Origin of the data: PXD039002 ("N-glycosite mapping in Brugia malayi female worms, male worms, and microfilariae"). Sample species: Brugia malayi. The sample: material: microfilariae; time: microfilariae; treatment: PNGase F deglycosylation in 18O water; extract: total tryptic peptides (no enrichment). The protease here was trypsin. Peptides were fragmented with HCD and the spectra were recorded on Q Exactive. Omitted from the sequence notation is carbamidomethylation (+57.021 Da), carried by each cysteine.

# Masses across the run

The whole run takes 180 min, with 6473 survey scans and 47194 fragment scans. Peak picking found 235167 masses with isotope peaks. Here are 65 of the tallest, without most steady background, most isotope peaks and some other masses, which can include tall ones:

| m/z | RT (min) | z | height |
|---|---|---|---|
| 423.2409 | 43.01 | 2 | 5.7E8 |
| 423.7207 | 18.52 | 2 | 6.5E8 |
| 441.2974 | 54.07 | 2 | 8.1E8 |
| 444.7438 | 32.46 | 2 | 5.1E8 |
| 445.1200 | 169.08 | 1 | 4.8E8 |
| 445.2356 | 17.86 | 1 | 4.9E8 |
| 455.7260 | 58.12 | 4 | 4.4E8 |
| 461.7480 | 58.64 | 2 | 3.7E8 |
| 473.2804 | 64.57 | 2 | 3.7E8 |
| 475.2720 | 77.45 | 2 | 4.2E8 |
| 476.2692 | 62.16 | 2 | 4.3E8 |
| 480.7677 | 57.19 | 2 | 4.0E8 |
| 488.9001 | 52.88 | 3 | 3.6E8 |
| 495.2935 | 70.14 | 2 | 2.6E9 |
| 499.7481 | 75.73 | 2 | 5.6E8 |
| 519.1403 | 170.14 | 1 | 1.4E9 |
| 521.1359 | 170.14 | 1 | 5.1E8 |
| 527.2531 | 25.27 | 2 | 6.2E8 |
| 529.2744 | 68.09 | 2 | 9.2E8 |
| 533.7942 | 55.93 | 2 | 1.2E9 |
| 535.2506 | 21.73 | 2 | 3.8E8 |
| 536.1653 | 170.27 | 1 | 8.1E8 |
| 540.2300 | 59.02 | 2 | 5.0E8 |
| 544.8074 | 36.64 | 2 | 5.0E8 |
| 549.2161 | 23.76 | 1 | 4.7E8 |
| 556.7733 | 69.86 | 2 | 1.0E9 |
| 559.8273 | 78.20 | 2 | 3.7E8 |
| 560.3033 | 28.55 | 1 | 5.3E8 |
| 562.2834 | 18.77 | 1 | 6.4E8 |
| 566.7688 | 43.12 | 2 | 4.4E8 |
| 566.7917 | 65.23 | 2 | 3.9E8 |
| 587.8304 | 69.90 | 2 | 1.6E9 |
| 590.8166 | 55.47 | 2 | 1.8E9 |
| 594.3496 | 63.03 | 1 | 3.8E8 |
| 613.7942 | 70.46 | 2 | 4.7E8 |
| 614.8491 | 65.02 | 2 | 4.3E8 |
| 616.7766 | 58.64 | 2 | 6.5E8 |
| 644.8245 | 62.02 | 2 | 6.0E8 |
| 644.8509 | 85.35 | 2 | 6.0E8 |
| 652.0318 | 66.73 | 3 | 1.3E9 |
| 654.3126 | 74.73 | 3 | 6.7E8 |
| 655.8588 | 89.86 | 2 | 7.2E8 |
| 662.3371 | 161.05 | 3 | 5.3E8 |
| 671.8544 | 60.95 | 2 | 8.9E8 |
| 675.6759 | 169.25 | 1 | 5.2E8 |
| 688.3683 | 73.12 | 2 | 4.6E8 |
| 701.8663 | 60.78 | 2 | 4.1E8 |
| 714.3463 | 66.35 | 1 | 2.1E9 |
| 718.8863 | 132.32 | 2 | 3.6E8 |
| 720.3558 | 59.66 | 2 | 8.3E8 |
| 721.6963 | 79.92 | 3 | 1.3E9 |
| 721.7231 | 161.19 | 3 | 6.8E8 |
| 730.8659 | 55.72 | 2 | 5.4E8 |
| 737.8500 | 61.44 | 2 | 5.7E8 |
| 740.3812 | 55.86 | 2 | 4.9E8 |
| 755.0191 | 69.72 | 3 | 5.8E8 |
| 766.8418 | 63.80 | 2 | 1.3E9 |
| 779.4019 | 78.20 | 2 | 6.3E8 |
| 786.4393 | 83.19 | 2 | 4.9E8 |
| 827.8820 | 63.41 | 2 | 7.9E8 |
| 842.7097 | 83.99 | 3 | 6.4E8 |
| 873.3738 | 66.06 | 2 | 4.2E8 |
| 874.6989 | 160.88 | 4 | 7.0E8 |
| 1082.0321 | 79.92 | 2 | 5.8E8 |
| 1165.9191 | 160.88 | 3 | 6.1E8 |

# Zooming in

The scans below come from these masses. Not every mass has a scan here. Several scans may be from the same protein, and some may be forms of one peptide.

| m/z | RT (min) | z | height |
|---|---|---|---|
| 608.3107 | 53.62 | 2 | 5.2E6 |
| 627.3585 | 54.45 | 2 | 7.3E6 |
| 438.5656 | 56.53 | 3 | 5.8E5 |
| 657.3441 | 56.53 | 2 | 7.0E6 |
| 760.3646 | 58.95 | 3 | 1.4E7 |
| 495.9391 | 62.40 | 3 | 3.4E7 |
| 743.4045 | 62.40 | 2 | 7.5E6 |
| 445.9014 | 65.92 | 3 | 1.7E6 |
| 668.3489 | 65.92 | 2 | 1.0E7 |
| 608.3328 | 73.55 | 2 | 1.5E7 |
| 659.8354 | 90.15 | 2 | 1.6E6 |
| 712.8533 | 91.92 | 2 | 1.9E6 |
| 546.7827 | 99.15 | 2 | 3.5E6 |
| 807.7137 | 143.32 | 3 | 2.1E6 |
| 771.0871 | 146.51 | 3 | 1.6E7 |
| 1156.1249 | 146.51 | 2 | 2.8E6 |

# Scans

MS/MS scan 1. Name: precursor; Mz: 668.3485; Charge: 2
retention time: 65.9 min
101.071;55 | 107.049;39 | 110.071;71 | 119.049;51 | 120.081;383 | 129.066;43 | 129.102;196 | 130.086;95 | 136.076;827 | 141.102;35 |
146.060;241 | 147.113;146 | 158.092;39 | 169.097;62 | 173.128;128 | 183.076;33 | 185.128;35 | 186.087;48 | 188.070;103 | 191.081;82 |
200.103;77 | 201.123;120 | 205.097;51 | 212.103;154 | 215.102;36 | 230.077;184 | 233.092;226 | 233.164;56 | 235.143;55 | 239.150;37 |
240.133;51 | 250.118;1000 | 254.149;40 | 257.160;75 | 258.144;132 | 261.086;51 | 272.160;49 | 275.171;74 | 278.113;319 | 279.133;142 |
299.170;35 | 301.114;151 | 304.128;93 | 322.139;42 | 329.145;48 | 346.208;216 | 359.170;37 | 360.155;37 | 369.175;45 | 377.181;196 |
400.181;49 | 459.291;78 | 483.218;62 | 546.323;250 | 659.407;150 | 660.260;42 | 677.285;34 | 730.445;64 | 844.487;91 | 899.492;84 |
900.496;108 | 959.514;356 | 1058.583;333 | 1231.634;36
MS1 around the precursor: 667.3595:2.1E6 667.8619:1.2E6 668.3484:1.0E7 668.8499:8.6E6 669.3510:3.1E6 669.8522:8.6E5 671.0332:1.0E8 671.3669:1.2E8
Assignments:
101.071,imm Q
129.102,y1-H2O
130.086,y1-NH3
136.076,imm Y
147.113,y1
158.092,internal NA-CO
173.128,internal IS-CO
185.128,internal AI
186.087,internal NA
200.103,internal AQ
201.123,internal IS
215.102,internal VD
230.077,internal DN
250.118,a2
254.149,internal AIS-H2O
257.160,y2-H2O
258.144,y2-NH3
261.086,b2-NH3
272.160,internal AIS
275.171,y2
278.113,b2
299.170,internal NAI
301.114,internal DNA
329.145,internal VDN
346.208,y3
359.170,b3-H2O
360.155,b3-NH3
377.181,b3
400.181,internal VDNA
459.291,y4
546.323,y5
659.407,y6
660.260,b6-NH3
677.285,b6
730.445,y7
844.487,y8
959.514,y9
1058.583,y10
Likeliest peptide: NYVDNAISIAQK (confident, 99%)

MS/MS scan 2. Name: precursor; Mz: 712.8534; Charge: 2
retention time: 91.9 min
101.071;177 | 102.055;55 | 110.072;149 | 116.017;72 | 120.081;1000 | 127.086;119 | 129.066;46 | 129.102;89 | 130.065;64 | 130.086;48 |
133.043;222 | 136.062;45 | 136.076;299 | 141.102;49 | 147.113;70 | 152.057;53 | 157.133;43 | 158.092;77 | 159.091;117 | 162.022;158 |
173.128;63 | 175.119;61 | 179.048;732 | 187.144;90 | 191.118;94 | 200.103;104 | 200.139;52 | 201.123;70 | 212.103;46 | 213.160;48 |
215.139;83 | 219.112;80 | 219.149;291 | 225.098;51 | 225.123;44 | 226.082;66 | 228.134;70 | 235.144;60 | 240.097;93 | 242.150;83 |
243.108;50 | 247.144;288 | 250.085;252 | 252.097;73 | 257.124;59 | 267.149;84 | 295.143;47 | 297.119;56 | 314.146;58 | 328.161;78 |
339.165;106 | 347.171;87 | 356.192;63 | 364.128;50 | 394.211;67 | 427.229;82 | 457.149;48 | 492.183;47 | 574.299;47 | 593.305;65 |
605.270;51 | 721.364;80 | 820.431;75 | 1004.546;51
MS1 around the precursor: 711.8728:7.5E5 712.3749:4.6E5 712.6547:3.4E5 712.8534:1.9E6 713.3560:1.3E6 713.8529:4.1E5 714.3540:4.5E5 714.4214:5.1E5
Assignments:
101.071,imm Q
120.081,imm F
133.043,imm C(cam)
179.048,y1
191.118,internal FA-CO
200.103,internal AQ
200.139,internal QV-CO
213.160,internal VI
219.112,internal FA
219.149,a2
228.134,internal QV
242.150,internal IQ
243.108,internal QN
247.144,b2
250.085,y2
257.124,internal QQ
267.149,internal FF-CO
295.143,internal FF
314.146,internal QNA
328.161,internal AQQ
347.171,internal FAQ
356.192,internal QQV
364.128,y3
394.211,b3
427.229,internal AQQV
492.183,y4
593.305,b5
605.270,y5
721.364,b6
820.431,b7
Likeliest peptide: VFFAQQVIQNAC (confident, 99%)

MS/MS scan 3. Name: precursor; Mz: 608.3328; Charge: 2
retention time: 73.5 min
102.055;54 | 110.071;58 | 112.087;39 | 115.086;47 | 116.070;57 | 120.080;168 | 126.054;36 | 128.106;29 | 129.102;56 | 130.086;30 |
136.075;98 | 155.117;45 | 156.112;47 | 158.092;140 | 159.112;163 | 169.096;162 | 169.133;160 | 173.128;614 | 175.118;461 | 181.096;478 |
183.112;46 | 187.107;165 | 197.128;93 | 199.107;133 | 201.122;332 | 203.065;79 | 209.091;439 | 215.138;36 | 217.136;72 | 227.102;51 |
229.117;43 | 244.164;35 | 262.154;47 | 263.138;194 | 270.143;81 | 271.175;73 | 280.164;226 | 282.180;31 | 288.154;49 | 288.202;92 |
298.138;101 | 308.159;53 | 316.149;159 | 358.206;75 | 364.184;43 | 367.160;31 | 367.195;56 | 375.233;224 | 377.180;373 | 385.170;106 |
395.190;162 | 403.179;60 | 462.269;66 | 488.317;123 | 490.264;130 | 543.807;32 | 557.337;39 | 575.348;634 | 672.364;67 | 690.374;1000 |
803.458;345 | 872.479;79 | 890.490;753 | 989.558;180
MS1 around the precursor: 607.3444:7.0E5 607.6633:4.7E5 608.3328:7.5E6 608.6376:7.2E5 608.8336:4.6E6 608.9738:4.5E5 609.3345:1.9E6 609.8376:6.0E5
Assignments:
102.055,a1
112.087,imm R-NH3
158.092,y1-NH3
159.112,internal VS-CO
169.096,internal VS-H2O
169.133,internal PV-CO
173.128,internal SL-CO
175.118,y1
183.112,internal SL-H2O
187.107,internal VS
197.128,internal PV
199.107,a2
201.122,internal SL
203.065,internal DS
209.091,b2-H2O
227.102,b2
229.117,internal LD
270.143,internal SLS-H2O
271.175,y2-NH3
288.154,internal SLS
288.202,y2
298.138,internal SLD-H2O
308.159,b3-H2O
316.149,internal SLD
358.206,y3-NH3
375.233,y3
395.190,b4-H2O
403.179,internal SLDS
488.317,y4
543.807,y10^2
557.337,y5-H2O
575.348,y5
672.364,y6-H2O
690.374,y6
803.458,y7
872.479,y8-H2O
890.490,y8
989.558,y9
Likeliest peptide: EPVSLDSLSIR (confident, 99%)

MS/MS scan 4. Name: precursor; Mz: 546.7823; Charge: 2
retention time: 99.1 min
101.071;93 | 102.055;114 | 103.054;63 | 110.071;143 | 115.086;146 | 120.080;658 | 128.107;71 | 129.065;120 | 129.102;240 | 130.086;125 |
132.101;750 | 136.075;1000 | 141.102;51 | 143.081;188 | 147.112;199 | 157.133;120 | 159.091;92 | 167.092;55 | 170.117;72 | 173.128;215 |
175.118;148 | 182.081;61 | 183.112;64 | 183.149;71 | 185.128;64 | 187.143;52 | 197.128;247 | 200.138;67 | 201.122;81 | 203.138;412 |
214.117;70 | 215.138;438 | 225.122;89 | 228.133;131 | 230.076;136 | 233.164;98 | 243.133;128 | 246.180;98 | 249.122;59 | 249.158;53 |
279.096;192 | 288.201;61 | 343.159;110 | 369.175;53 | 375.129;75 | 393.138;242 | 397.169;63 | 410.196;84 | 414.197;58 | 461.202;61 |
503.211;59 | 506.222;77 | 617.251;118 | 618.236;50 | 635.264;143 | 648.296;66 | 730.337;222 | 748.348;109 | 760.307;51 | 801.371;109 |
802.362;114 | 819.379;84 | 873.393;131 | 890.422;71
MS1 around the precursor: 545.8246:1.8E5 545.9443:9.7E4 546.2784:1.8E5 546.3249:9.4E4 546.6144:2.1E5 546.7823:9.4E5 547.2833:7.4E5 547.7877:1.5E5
Assignments:
102.055,a1
115.086,internal AA-CO
132.101,y1
136.075,imm Y
143.081,internal AA
185.128,y2-H2O
200.138,internal NL-CO
203.138,y2
214.117,internal AAA
215.138,a2
225.122,b2-H2O
228.133,internal NL
230.076,internal DN
243.133,b2
279.096,internal YD
343.159,internal DNL
393.138,internal YDN
414.197,internal DNLA
503.211,b4-H2O
506.222,internal IYDN
617.251,b5-H2O
618.236,b5-NH3
635.264,b5
730.337,b6-H2O
748.348,b6
801.371,b7-H2O
802.362,b7-NH3
819.379,b7
873.393,b8-NH3
890.422,b8
Likeliest peptide: EIYDNLAAAL (confident, 99%)

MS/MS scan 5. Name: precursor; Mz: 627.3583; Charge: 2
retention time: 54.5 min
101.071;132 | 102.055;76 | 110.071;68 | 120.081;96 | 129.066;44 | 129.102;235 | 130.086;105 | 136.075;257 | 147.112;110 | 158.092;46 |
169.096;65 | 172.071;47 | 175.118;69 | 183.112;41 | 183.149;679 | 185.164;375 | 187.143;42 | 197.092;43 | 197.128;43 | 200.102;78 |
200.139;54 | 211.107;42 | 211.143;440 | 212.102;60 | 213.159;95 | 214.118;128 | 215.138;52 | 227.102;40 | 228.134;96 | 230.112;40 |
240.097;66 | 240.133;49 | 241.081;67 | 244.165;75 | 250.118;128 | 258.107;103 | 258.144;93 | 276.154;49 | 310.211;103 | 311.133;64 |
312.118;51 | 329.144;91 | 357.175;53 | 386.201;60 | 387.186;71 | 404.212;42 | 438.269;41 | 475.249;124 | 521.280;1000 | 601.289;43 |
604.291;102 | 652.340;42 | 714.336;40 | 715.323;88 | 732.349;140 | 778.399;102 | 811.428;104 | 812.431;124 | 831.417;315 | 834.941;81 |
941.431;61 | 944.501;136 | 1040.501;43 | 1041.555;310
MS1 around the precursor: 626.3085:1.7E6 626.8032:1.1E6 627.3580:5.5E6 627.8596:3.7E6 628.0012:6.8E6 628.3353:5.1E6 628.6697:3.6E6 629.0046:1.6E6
Assignments:
101.071,imm Q
102.055,imm E
129.102,y1-H2O
130.086,y1-NH3
147.112,y1
183.149,internal PL-CO
185.164,a2
197.128,internal VP
200.102,internal AQ
200.139,internal VQ-CO
211.143,internal PL
213.159,b2
228.134,internal VQ
230.112,internal QE-CO
240.097,internal QE-H2O
258.107,internal QE
258.144,y2-H2O
276.154,y2
310.211,b3
311.133,internal QEA-H2O
329.144,internal QEA
357.175,internal VQE
386.201,y3-H2O
387.186,y3-NH3
404.212,y3
438.269,internal PLVQ
475.249,y4
521.280,y9^2
604.291,y5
714.336,y6-H2O
715.323,y6-NH3
732.349,y6
831.417,y7
944.501,y8
1041.555,y9
Likeliest peptide: LVPLVQEAQEK (confident, 99%)

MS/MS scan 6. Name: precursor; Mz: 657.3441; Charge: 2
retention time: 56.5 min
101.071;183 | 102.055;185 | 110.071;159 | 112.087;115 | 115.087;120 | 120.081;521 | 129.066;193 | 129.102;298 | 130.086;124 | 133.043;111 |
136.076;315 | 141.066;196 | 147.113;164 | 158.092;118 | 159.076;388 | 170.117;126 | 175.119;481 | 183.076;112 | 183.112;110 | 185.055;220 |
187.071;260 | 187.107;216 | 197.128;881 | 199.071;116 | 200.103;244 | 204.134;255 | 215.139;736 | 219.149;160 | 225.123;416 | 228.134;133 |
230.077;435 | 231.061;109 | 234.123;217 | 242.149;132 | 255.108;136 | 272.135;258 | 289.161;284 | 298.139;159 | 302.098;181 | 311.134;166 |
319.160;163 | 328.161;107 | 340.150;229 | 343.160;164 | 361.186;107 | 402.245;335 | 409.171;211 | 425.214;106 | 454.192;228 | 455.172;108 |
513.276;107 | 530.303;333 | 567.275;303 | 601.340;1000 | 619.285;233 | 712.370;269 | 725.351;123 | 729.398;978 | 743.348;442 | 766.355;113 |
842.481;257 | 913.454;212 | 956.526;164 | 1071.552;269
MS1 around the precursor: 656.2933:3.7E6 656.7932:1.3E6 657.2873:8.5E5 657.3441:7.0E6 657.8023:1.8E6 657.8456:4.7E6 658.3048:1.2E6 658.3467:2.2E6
Assignments:
101.071,imm Q
102.055,a1
112.087,imm R-NH3
158.092,y1-NH3
175.119,y1
200.103,internal QA
215.139,a2
225.123,b2-H2O
228.134,internal NL
230.077,internal DN
242.149,internal LQ
272.135,y2-NH3
289.161,y2
328.161,internal QAQ
340.150,b3-H2O
343.160,internal LDN
402.245,y3
454.192,b4-H2O
455.172,b4-NH3
513.276,y4-NH3
530.303,y4
567.275,b5-H2O
601.340,y5
712.370,y6-NH3
729.398,y6
842.481,y7
956.526,y8
1071.552,y9
Likeliest peptide: ELDNLQAQLNR (confident, 99%)

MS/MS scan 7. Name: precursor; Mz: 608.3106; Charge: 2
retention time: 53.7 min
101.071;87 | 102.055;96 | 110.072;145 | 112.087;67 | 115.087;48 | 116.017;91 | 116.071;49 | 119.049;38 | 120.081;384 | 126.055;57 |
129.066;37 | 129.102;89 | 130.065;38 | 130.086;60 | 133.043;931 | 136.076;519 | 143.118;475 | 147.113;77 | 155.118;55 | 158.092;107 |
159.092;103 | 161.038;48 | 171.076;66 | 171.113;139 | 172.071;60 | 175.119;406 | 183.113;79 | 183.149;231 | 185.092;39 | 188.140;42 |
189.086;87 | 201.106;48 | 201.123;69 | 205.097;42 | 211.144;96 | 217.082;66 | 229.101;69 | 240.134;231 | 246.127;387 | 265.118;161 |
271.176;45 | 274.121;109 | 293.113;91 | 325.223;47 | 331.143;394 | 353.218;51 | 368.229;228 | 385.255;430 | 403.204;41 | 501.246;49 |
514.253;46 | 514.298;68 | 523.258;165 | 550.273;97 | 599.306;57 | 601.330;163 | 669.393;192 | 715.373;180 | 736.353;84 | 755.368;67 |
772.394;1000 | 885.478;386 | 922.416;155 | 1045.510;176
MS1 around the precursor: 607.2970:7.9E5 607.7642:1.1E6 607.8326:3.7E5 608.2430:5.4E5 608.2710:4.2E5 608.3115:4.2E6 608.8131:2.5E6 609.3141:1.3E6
Assignments:
102.055,imm E
112.087,imm R-NH3
133.043,imm C(cam)
143.118,a2
158.092,y1-NH3
171.113,b2
172.071,internal GN
175.119,y1
183.149,internal PI-CO
189.086,internal SE-CO
211.144,internal PI
217.082,internal SE
246.127,internal LC-CO
271.176,y2-NH3
274.121,internal LC
331.143,b3
368.229,y3-NH3
385.255,y3
501.246,b5
514.253,y9-H2O^2
514.298,y4
523.258,y9^2
599.306,parent-H2O^2
601.330,y5
715.373,y6
755.368,y7-NH3
772.394,y7
885.478,y8
1045.510,y9
Likeliest peptide: GLCLGNSEPIR (confident, 99%)

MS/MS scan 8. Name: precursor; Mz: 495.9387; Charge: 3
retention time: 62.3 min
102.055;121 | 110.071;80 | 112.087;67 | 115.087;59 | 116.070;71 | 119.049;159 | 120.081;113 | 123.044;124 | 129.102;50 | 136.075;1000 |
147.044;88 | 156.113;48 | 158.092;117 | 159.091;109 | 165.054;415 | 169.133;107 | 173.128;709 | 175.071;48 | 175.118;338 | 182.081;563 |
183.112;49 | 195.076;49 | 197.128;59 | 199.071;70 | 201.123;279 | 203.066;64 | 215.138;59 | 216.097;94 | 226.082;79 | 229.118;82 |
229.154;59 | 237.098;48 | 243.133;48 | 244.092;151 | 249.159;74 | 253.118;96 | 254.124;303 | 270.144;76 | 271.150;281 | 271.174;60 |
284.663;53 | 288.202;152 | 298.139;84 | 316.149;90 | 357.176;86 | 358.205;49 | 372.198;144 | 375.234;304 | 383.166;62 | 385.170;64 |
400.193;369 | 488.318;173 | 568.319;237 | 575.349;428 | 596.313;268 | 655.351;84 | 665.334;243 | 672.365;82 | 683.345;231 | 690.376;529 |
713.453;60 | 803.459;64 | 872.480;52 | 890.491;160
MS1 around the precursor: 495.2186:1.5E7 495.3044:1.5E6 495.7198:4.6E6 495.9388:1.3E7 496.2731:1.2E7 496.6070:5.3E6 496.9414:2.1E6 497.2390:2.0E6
Compared with scan 3, the neutral mass is about 270.14 Da heavier. The peaks in common include scan 3's y1, y2, y3, y4, y5, y6, y7 and y8.
Assignments:
102.055,imm E
112.087,imm R-NH3
158.092,y1-NH3
169.133,internal PV-CO
173.128,internal SL-CO
175.071,internal DS-CO
175.118,y1
183.112,internal SL-H2O
197.128,internal PV
201.123,internal SL
203.066,internal DS
229.118,internal LD
254.124,b2-NH3
271.150,b2
271.174,y2-NH3
288.202,y2
298.139,internal SLD-H2O
316.149,internal SLD
358.205,y3-NH3
372.198,a3
375.234,y3
383.166,b3-NH3
400.193,b3
488.318,y4
568.319,a5
575.349,y5
596.313,b5
655.351,a6
665.334,b6-H2O
672.365,y6-H2O
683.345,b6
690.376,y6
803.459,y7
872.480,y8-H2O
890.491,y8
Likeliest peptide: NREPVSLDSLSIR (confident, 99%)

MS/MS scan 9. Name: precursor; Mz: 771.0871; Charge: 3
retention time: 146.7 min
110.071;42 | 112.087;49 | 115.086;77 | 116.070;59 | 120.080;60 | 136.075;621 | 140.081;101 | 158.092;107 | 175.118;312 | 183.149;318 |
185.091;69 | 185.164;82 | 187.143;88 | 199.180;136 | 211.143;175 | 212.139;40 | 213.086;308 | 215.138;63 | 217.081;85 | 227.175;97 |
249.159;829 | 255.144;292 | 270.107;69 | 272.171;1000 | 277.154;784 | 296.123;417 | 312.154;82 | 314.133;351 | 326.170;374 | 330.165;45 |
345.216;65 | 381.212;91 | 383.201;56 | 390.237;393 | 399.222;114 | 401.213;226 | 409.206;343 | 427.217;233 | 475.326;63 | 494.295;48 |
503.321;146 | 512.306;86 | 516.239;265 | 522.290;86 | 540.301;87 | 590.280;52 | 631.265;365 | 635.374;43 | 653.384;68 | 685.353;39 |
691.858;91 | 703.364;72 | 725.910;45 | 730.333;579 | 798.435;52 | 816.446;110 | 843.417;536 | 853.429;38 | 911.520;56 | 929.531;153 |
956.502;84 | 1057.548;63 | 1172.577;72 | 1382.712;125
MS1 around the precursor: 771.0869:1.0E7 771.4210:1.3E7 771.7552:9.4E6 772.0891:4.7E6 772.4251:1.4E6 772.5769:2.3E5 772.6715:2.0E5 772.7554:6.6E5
Assignments:
112.087,imm R-NH3
136.075,imm Y
158.092,y1-NH3
175.118,y1
183.149,internal LP-CO
185.091,internal PD-CO
187.143,internal TI-CO
199.180,internal II-CO
211.143,internal LP
213.086,internal PD
215.138,internal TI
217.081,internal DT
227.175,internal II
249.159,a2
255.144,y2-NH3
272.171,y2
277.154,b2
296.123,internal PDT-H2O
312.154,internal DTI-H2O
314.133,internal PDT
326.170,internal LPD
330.165,internal DTI
383.201,y3-H2O
390.237,b3
401.213,y3
427.217,internal LPDT
475.326,a4
503.321,b4
516.239,y4
540.301,internal PLDTL
631.265,y5
653.384,internal PLDTLL
691.858,y12^2
730.333,y6
798.435,b7-H2O
816.446,b7
843.417,y7
911.520,b8-H2O
929.531,b8
956.502,y8
1057.548,y9
1172.577,y10
1382.712,y12
Likeliest peptide: YIILPDTIPLDTLLVDDEPR (confident, 99%)

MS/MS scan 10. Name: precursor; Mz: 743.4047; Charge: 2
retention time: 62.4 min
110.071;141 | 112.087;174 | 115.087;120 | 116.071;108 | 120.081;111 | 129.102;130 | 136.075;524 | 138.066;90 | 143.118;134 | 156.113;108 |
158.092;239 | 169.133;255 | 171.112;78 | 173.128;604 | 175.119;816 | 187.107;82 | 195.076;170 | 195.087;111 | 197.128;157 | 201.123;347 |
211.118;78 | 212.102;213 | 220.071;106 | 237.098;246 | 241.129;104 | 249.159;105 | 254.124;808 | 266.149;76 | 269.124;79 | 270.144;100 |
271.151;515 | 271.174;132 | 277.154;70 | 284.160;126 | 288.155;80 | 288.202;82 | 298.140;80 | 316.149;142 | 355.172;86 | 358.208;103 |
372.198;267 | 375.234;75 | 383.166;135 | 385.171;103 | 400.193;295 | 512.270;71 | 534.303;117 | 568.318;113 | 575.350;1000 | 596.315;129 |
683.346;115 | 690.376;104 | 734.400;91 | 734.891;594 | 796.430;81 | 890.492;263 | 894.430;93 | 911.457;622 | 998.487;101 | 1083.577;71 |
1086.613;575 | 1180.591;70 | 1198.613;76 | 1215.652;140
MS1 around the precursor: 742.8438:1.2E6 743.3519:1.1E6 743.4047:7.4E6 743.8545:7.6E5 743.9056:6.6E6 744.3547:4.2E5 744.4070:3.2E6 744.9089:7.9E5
The same neutral mass as scan 8, in a different charge state and at about the same time. The peaks in common include that scan's b5, b6, y1, y2, y3, y5, y6 and y8.
Assignments:
112.087,imm R-NH3
158.092,y1-NH3
169.133,internal PV-CO
173.128,internal SL-CO
175.119,y1
187.107,internal VS
197.128,internal PV
201.123,internal SL
254.124,b2-NH3
266.149,internal PVS-H2O
270.144,internal SLS-H2O
271.151,b2
271.174,y2-NH3
284.160,internal PVS
288.155,internal SLS
288.202,y2
298.140,internal SLD-H2O
316.149,internal SLD
358.208,y3-NH3
372.198,a3
375.234,y3
383.166,b3-NH3
400.193,b3
512.270,internal PVSLD
568.318,a5
575.350,y5
596.315,b5
683.346,b6
690.376,y6
734.400,parent-H2O^2
734.891,parent-NH3^2
796.430,b7
890.492,y8
894.430,b8-NH3
911.457,b8
998.487,b9
1086.613,y10
1180.591,b11-H2O
1198.613,b11
1215.652,y11
Likeliest peptide: NREPVSLDSLSIR (confident, 99%)

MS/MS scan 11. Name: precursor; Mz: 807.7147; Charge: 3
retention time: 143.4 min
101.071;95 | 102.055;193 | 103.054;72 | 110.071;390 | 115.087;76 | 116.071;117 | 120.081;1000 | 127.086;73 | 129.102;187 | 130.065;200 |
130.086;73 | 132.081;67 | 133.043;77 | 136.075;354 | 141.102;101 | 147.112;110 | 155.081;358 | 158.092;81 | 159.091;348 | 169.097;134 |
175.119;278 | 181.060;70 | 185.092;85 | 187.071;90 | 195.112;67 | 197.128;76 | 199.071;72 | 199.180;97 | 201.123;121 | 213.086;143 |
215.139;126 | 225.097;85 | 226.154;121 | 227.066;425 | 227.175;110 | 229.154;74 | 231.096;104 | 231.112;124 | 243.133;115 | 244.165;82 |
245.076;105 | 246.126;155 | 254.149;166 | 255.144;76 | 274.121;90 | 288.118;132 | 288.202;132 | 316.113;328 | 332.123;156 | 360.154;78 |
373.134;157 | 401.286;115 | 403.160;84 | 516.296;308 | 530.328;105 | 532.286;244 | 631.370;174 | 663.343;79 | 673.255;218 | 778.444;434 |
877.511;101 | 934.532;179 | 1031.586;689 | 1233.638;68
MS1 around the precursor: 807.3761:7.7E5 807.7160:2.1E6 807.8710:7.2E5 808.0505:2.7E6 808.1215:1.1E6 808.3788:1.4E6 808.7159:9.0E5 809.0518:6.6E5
Assignments:
102.055,a1
120.081,imm F
127.086,internal PG-CO
133.043,imm C(cam)
155.081,internal PG
158.092,y1-NH3
159.091,imm W
175.119,y1
185.092,internal DP-CO
187.071,internal DA
199.180,internal LI-CO
213.086,internal DP
215.139,internal IE-CO
227.066,b2-H2O
227.175,internal LI
231.096,internal TE
243.133,internal IE
245.076,b2
246.126,internal CL-CO
254.149,internal PGV
274.121,internal CL
288.118,a3
288.202,y2
316.113,b3
373.134,b4
401.286,y3
516.296,y9^2
530.328,y4
631.370,y5
673.255,b6
778.444,y6
877.511,y7
934.532,y8
1031.586,y9
1233.638,y11
Likeliest peptide: [+42.0106]-SDAGNWCLIESDPGVFTELIR (confident, 99%)

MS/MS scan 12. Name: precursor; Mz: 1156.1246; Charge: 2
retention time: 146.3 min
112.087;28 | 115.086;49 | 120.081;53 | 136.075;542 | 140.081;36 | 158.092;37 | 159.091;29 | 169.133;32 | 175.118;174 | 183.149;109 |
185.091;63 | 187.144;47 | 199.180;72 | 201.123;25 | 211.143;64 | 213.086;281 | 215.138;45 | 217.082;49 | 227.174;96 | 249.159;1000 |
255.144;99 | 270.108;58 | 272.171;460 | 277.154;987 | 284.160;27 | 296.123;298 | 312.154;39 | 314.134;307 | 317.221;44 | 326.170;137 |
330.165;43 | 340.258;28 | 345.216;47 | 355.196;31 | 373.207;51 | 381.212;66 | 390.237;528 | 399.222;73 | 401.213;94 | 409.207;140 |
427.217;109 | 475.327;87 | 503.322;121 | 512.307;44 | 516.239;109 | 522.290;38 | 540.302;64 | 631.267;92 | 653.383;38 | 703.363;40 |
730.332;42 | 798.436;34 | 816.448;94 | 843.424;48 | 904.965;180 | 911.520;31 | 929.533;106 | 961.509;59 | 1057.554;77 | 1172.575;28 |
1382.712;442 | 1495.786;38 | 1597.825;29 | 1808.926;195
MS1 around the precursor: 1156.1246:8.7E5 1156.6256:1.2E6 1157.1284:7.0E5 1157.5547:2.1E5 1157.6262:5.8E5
Same neutral mass as scan 9, in a different charge state and at about the same time. Recurring here: scan 9's y3, y4, y5, y6, y7, y9, y10 and y12.
Assignments:
112.087,imm R-NH3
136.075,imm Y
158.092,y1-NH3
175.118,y1
183.149,internal LP-CO
185.091,internal PD-CO
187.144,internal TI-CO
199.180,internal II-CO
211.143,internal LP
213.086,internal PD
215.138,internal TI
217.082,internal DT
227.174,internal II
249.159,a2
255.144,y2-NH3
272.171,y2
277.154,b2
296.123,internal PDT-H2O
312.154,internal DTI-H2O
314.134,internal PDT
326.170,internal LPD
330.165,internal DTI
340.258,internal IIL
390.237,b3
401.213,y3
427.217,internal LPDT
475.327,a4
503.322,b4
516.239,y4
540.302,internal PLDTL
631.267,y5
653.383,internal PLDTLL
730.332,y6
798.436,b7-H2O
816.448,b7
843.424,y7
904.965,y16^2
911.520,b8-H2O
929.533,b8
961.509,y17^2
1057.554,y9
1172.575,y10
1382.712,y12
1495.786,y13
1808.926,y16
Likeliest peptide: YIILPDTIPLDTLLVDDEPR (confident, 99%)

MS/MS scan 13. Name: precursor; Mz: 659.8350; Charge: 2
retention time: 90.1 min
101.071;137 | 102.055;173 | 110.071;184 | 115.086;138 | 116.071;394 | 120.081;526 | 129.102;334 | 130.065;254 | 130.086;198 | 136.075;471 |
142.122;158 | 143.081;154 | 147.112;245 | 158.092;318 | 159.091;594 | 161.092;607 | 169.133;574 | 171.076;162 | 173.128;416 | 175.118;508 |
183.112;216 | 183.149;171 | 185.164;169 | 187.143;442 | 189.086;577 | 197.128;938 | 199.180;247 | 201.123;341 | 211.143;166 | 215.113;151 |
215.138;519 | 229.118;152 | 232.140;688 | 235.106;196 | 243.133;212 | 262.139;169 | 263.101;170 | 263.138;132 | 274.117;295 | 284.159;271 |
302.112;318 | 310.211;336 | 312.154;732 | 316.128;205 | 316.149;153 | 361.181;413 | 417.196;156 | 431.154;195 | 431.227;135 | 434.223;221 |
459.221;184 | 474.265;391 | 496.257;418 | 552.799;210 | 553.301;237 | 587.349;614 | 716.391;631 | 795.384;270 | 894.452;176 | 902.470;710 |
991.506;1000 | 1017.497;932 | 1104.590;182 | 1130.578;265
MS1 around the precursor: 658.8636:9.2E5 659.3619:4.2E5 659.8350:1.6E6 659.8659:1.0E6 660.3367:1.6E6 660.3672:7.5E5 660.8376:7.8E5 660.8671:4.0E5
Assignments:
102.055,imm E
158.092,y1-NH3
159.091,imm W
161.092,a2
171.076,b2-H2O
175.118,y1
189.086,b2
215.113,y2-NH3
232.140,y2
284.159,b3-H2O
316.149,internal SID
361.181,y3
417.196,b4
431.154,internal DWE
474.265,y4
587.349,y5
716.391,y6
902.470,y7
1017.497,y8
1130.578,y9
Likeliest peptide: TSIDWELLEGR (confident, 99%)
Probable co-eluting peptide: ITLPVDFVTADK/2 at m/z 659.87, with y1 147.112, b2 215.138, y2 262.139, y4 434.223, y7 795.384, y8 894.452, y9 991.506, y10 1104.590

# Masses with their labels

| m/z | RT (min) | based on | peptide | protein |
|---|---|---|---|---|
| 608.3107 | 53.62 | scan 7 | GLCLGNSEPIR | bma-ubh-4 |
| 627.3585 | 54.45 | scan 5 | LVPLVQEAQEK | bma-ubh-4 |
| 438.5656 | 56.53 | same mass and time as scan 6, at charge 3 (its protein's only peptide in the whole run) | ELDNLQAQLNR | Bm7510 (A0A0I9R2S6) (rests on one peptide) |
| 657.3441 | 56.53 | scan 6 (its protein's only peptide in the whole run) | ELDNLQAQLNR | Bm7510 (A0A0I9R2S6) (rests on one peptide) |
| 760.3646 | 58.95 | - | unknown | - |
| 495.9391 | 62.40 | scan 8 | NREPVSLDSLSIR | Bma-snr-3 |
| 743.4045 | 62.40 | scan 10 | NREPVSLDSLSIR | Bma-snr-3 |
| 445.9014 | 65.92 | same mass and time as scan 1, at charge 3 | NYVDNAISIAQK | HMG box domain-containing protein (A0A4E9FLX4) |
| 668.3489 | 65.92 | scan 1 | NYVDNAISIAQK | HMG box domain-containing protein (A0A4E9FLX4) |
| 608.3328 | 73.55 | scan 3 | EPVSLDSLSIR | Bma-snr-3 |
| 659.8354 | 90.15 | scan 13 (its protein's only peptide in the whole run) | TSIDWELLEGR | bma-pkc-3 (rests on one peptide) |
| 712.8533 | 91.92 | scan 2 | VFFAQQVIQNAC | bma-ubh-4 |
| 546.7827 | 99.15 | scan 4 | EIYDNLAAAL | HMG box domain-containing protein (A0A4E9FLX4) |
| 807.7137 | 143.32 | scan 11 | [+42.0106]-SDAGNWCLIESDPGVFTELIR | bma-ubh-4 |
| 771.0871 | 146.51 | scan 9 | YIILPDTIPLDTLLVDDEPR | Bma-snr-3 |
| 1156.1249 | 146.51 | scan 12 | YIILPDTIPLDTLLVDDEPR | Bma-snr-3 |

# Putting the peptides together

- Scans 1 and 4: 2 peptides of HMG box domain-containing protein (Bm8751, A0A4E9FLX4). These scans cover residues 229-240 and 303-312 of its 312 residues.
- Scans 2, 5, 7 and 11: 4 peptides of Ubiquitin carboxyl-terminal hydrolase (bma-ubh-4, A0A0K0J4C4). These scans cover residues 2-22, 74-85, 125-135 and 295-305 of its 322 residues.
- Scans 3, 8, 9, 10 and 12: 3 peptides of Small nuclear ribonucleoprotein Sm D1 (Bma-snr-3, A0A0J9XYF9). These scans cover residues 49-61 and 67-86 of its 123 residues.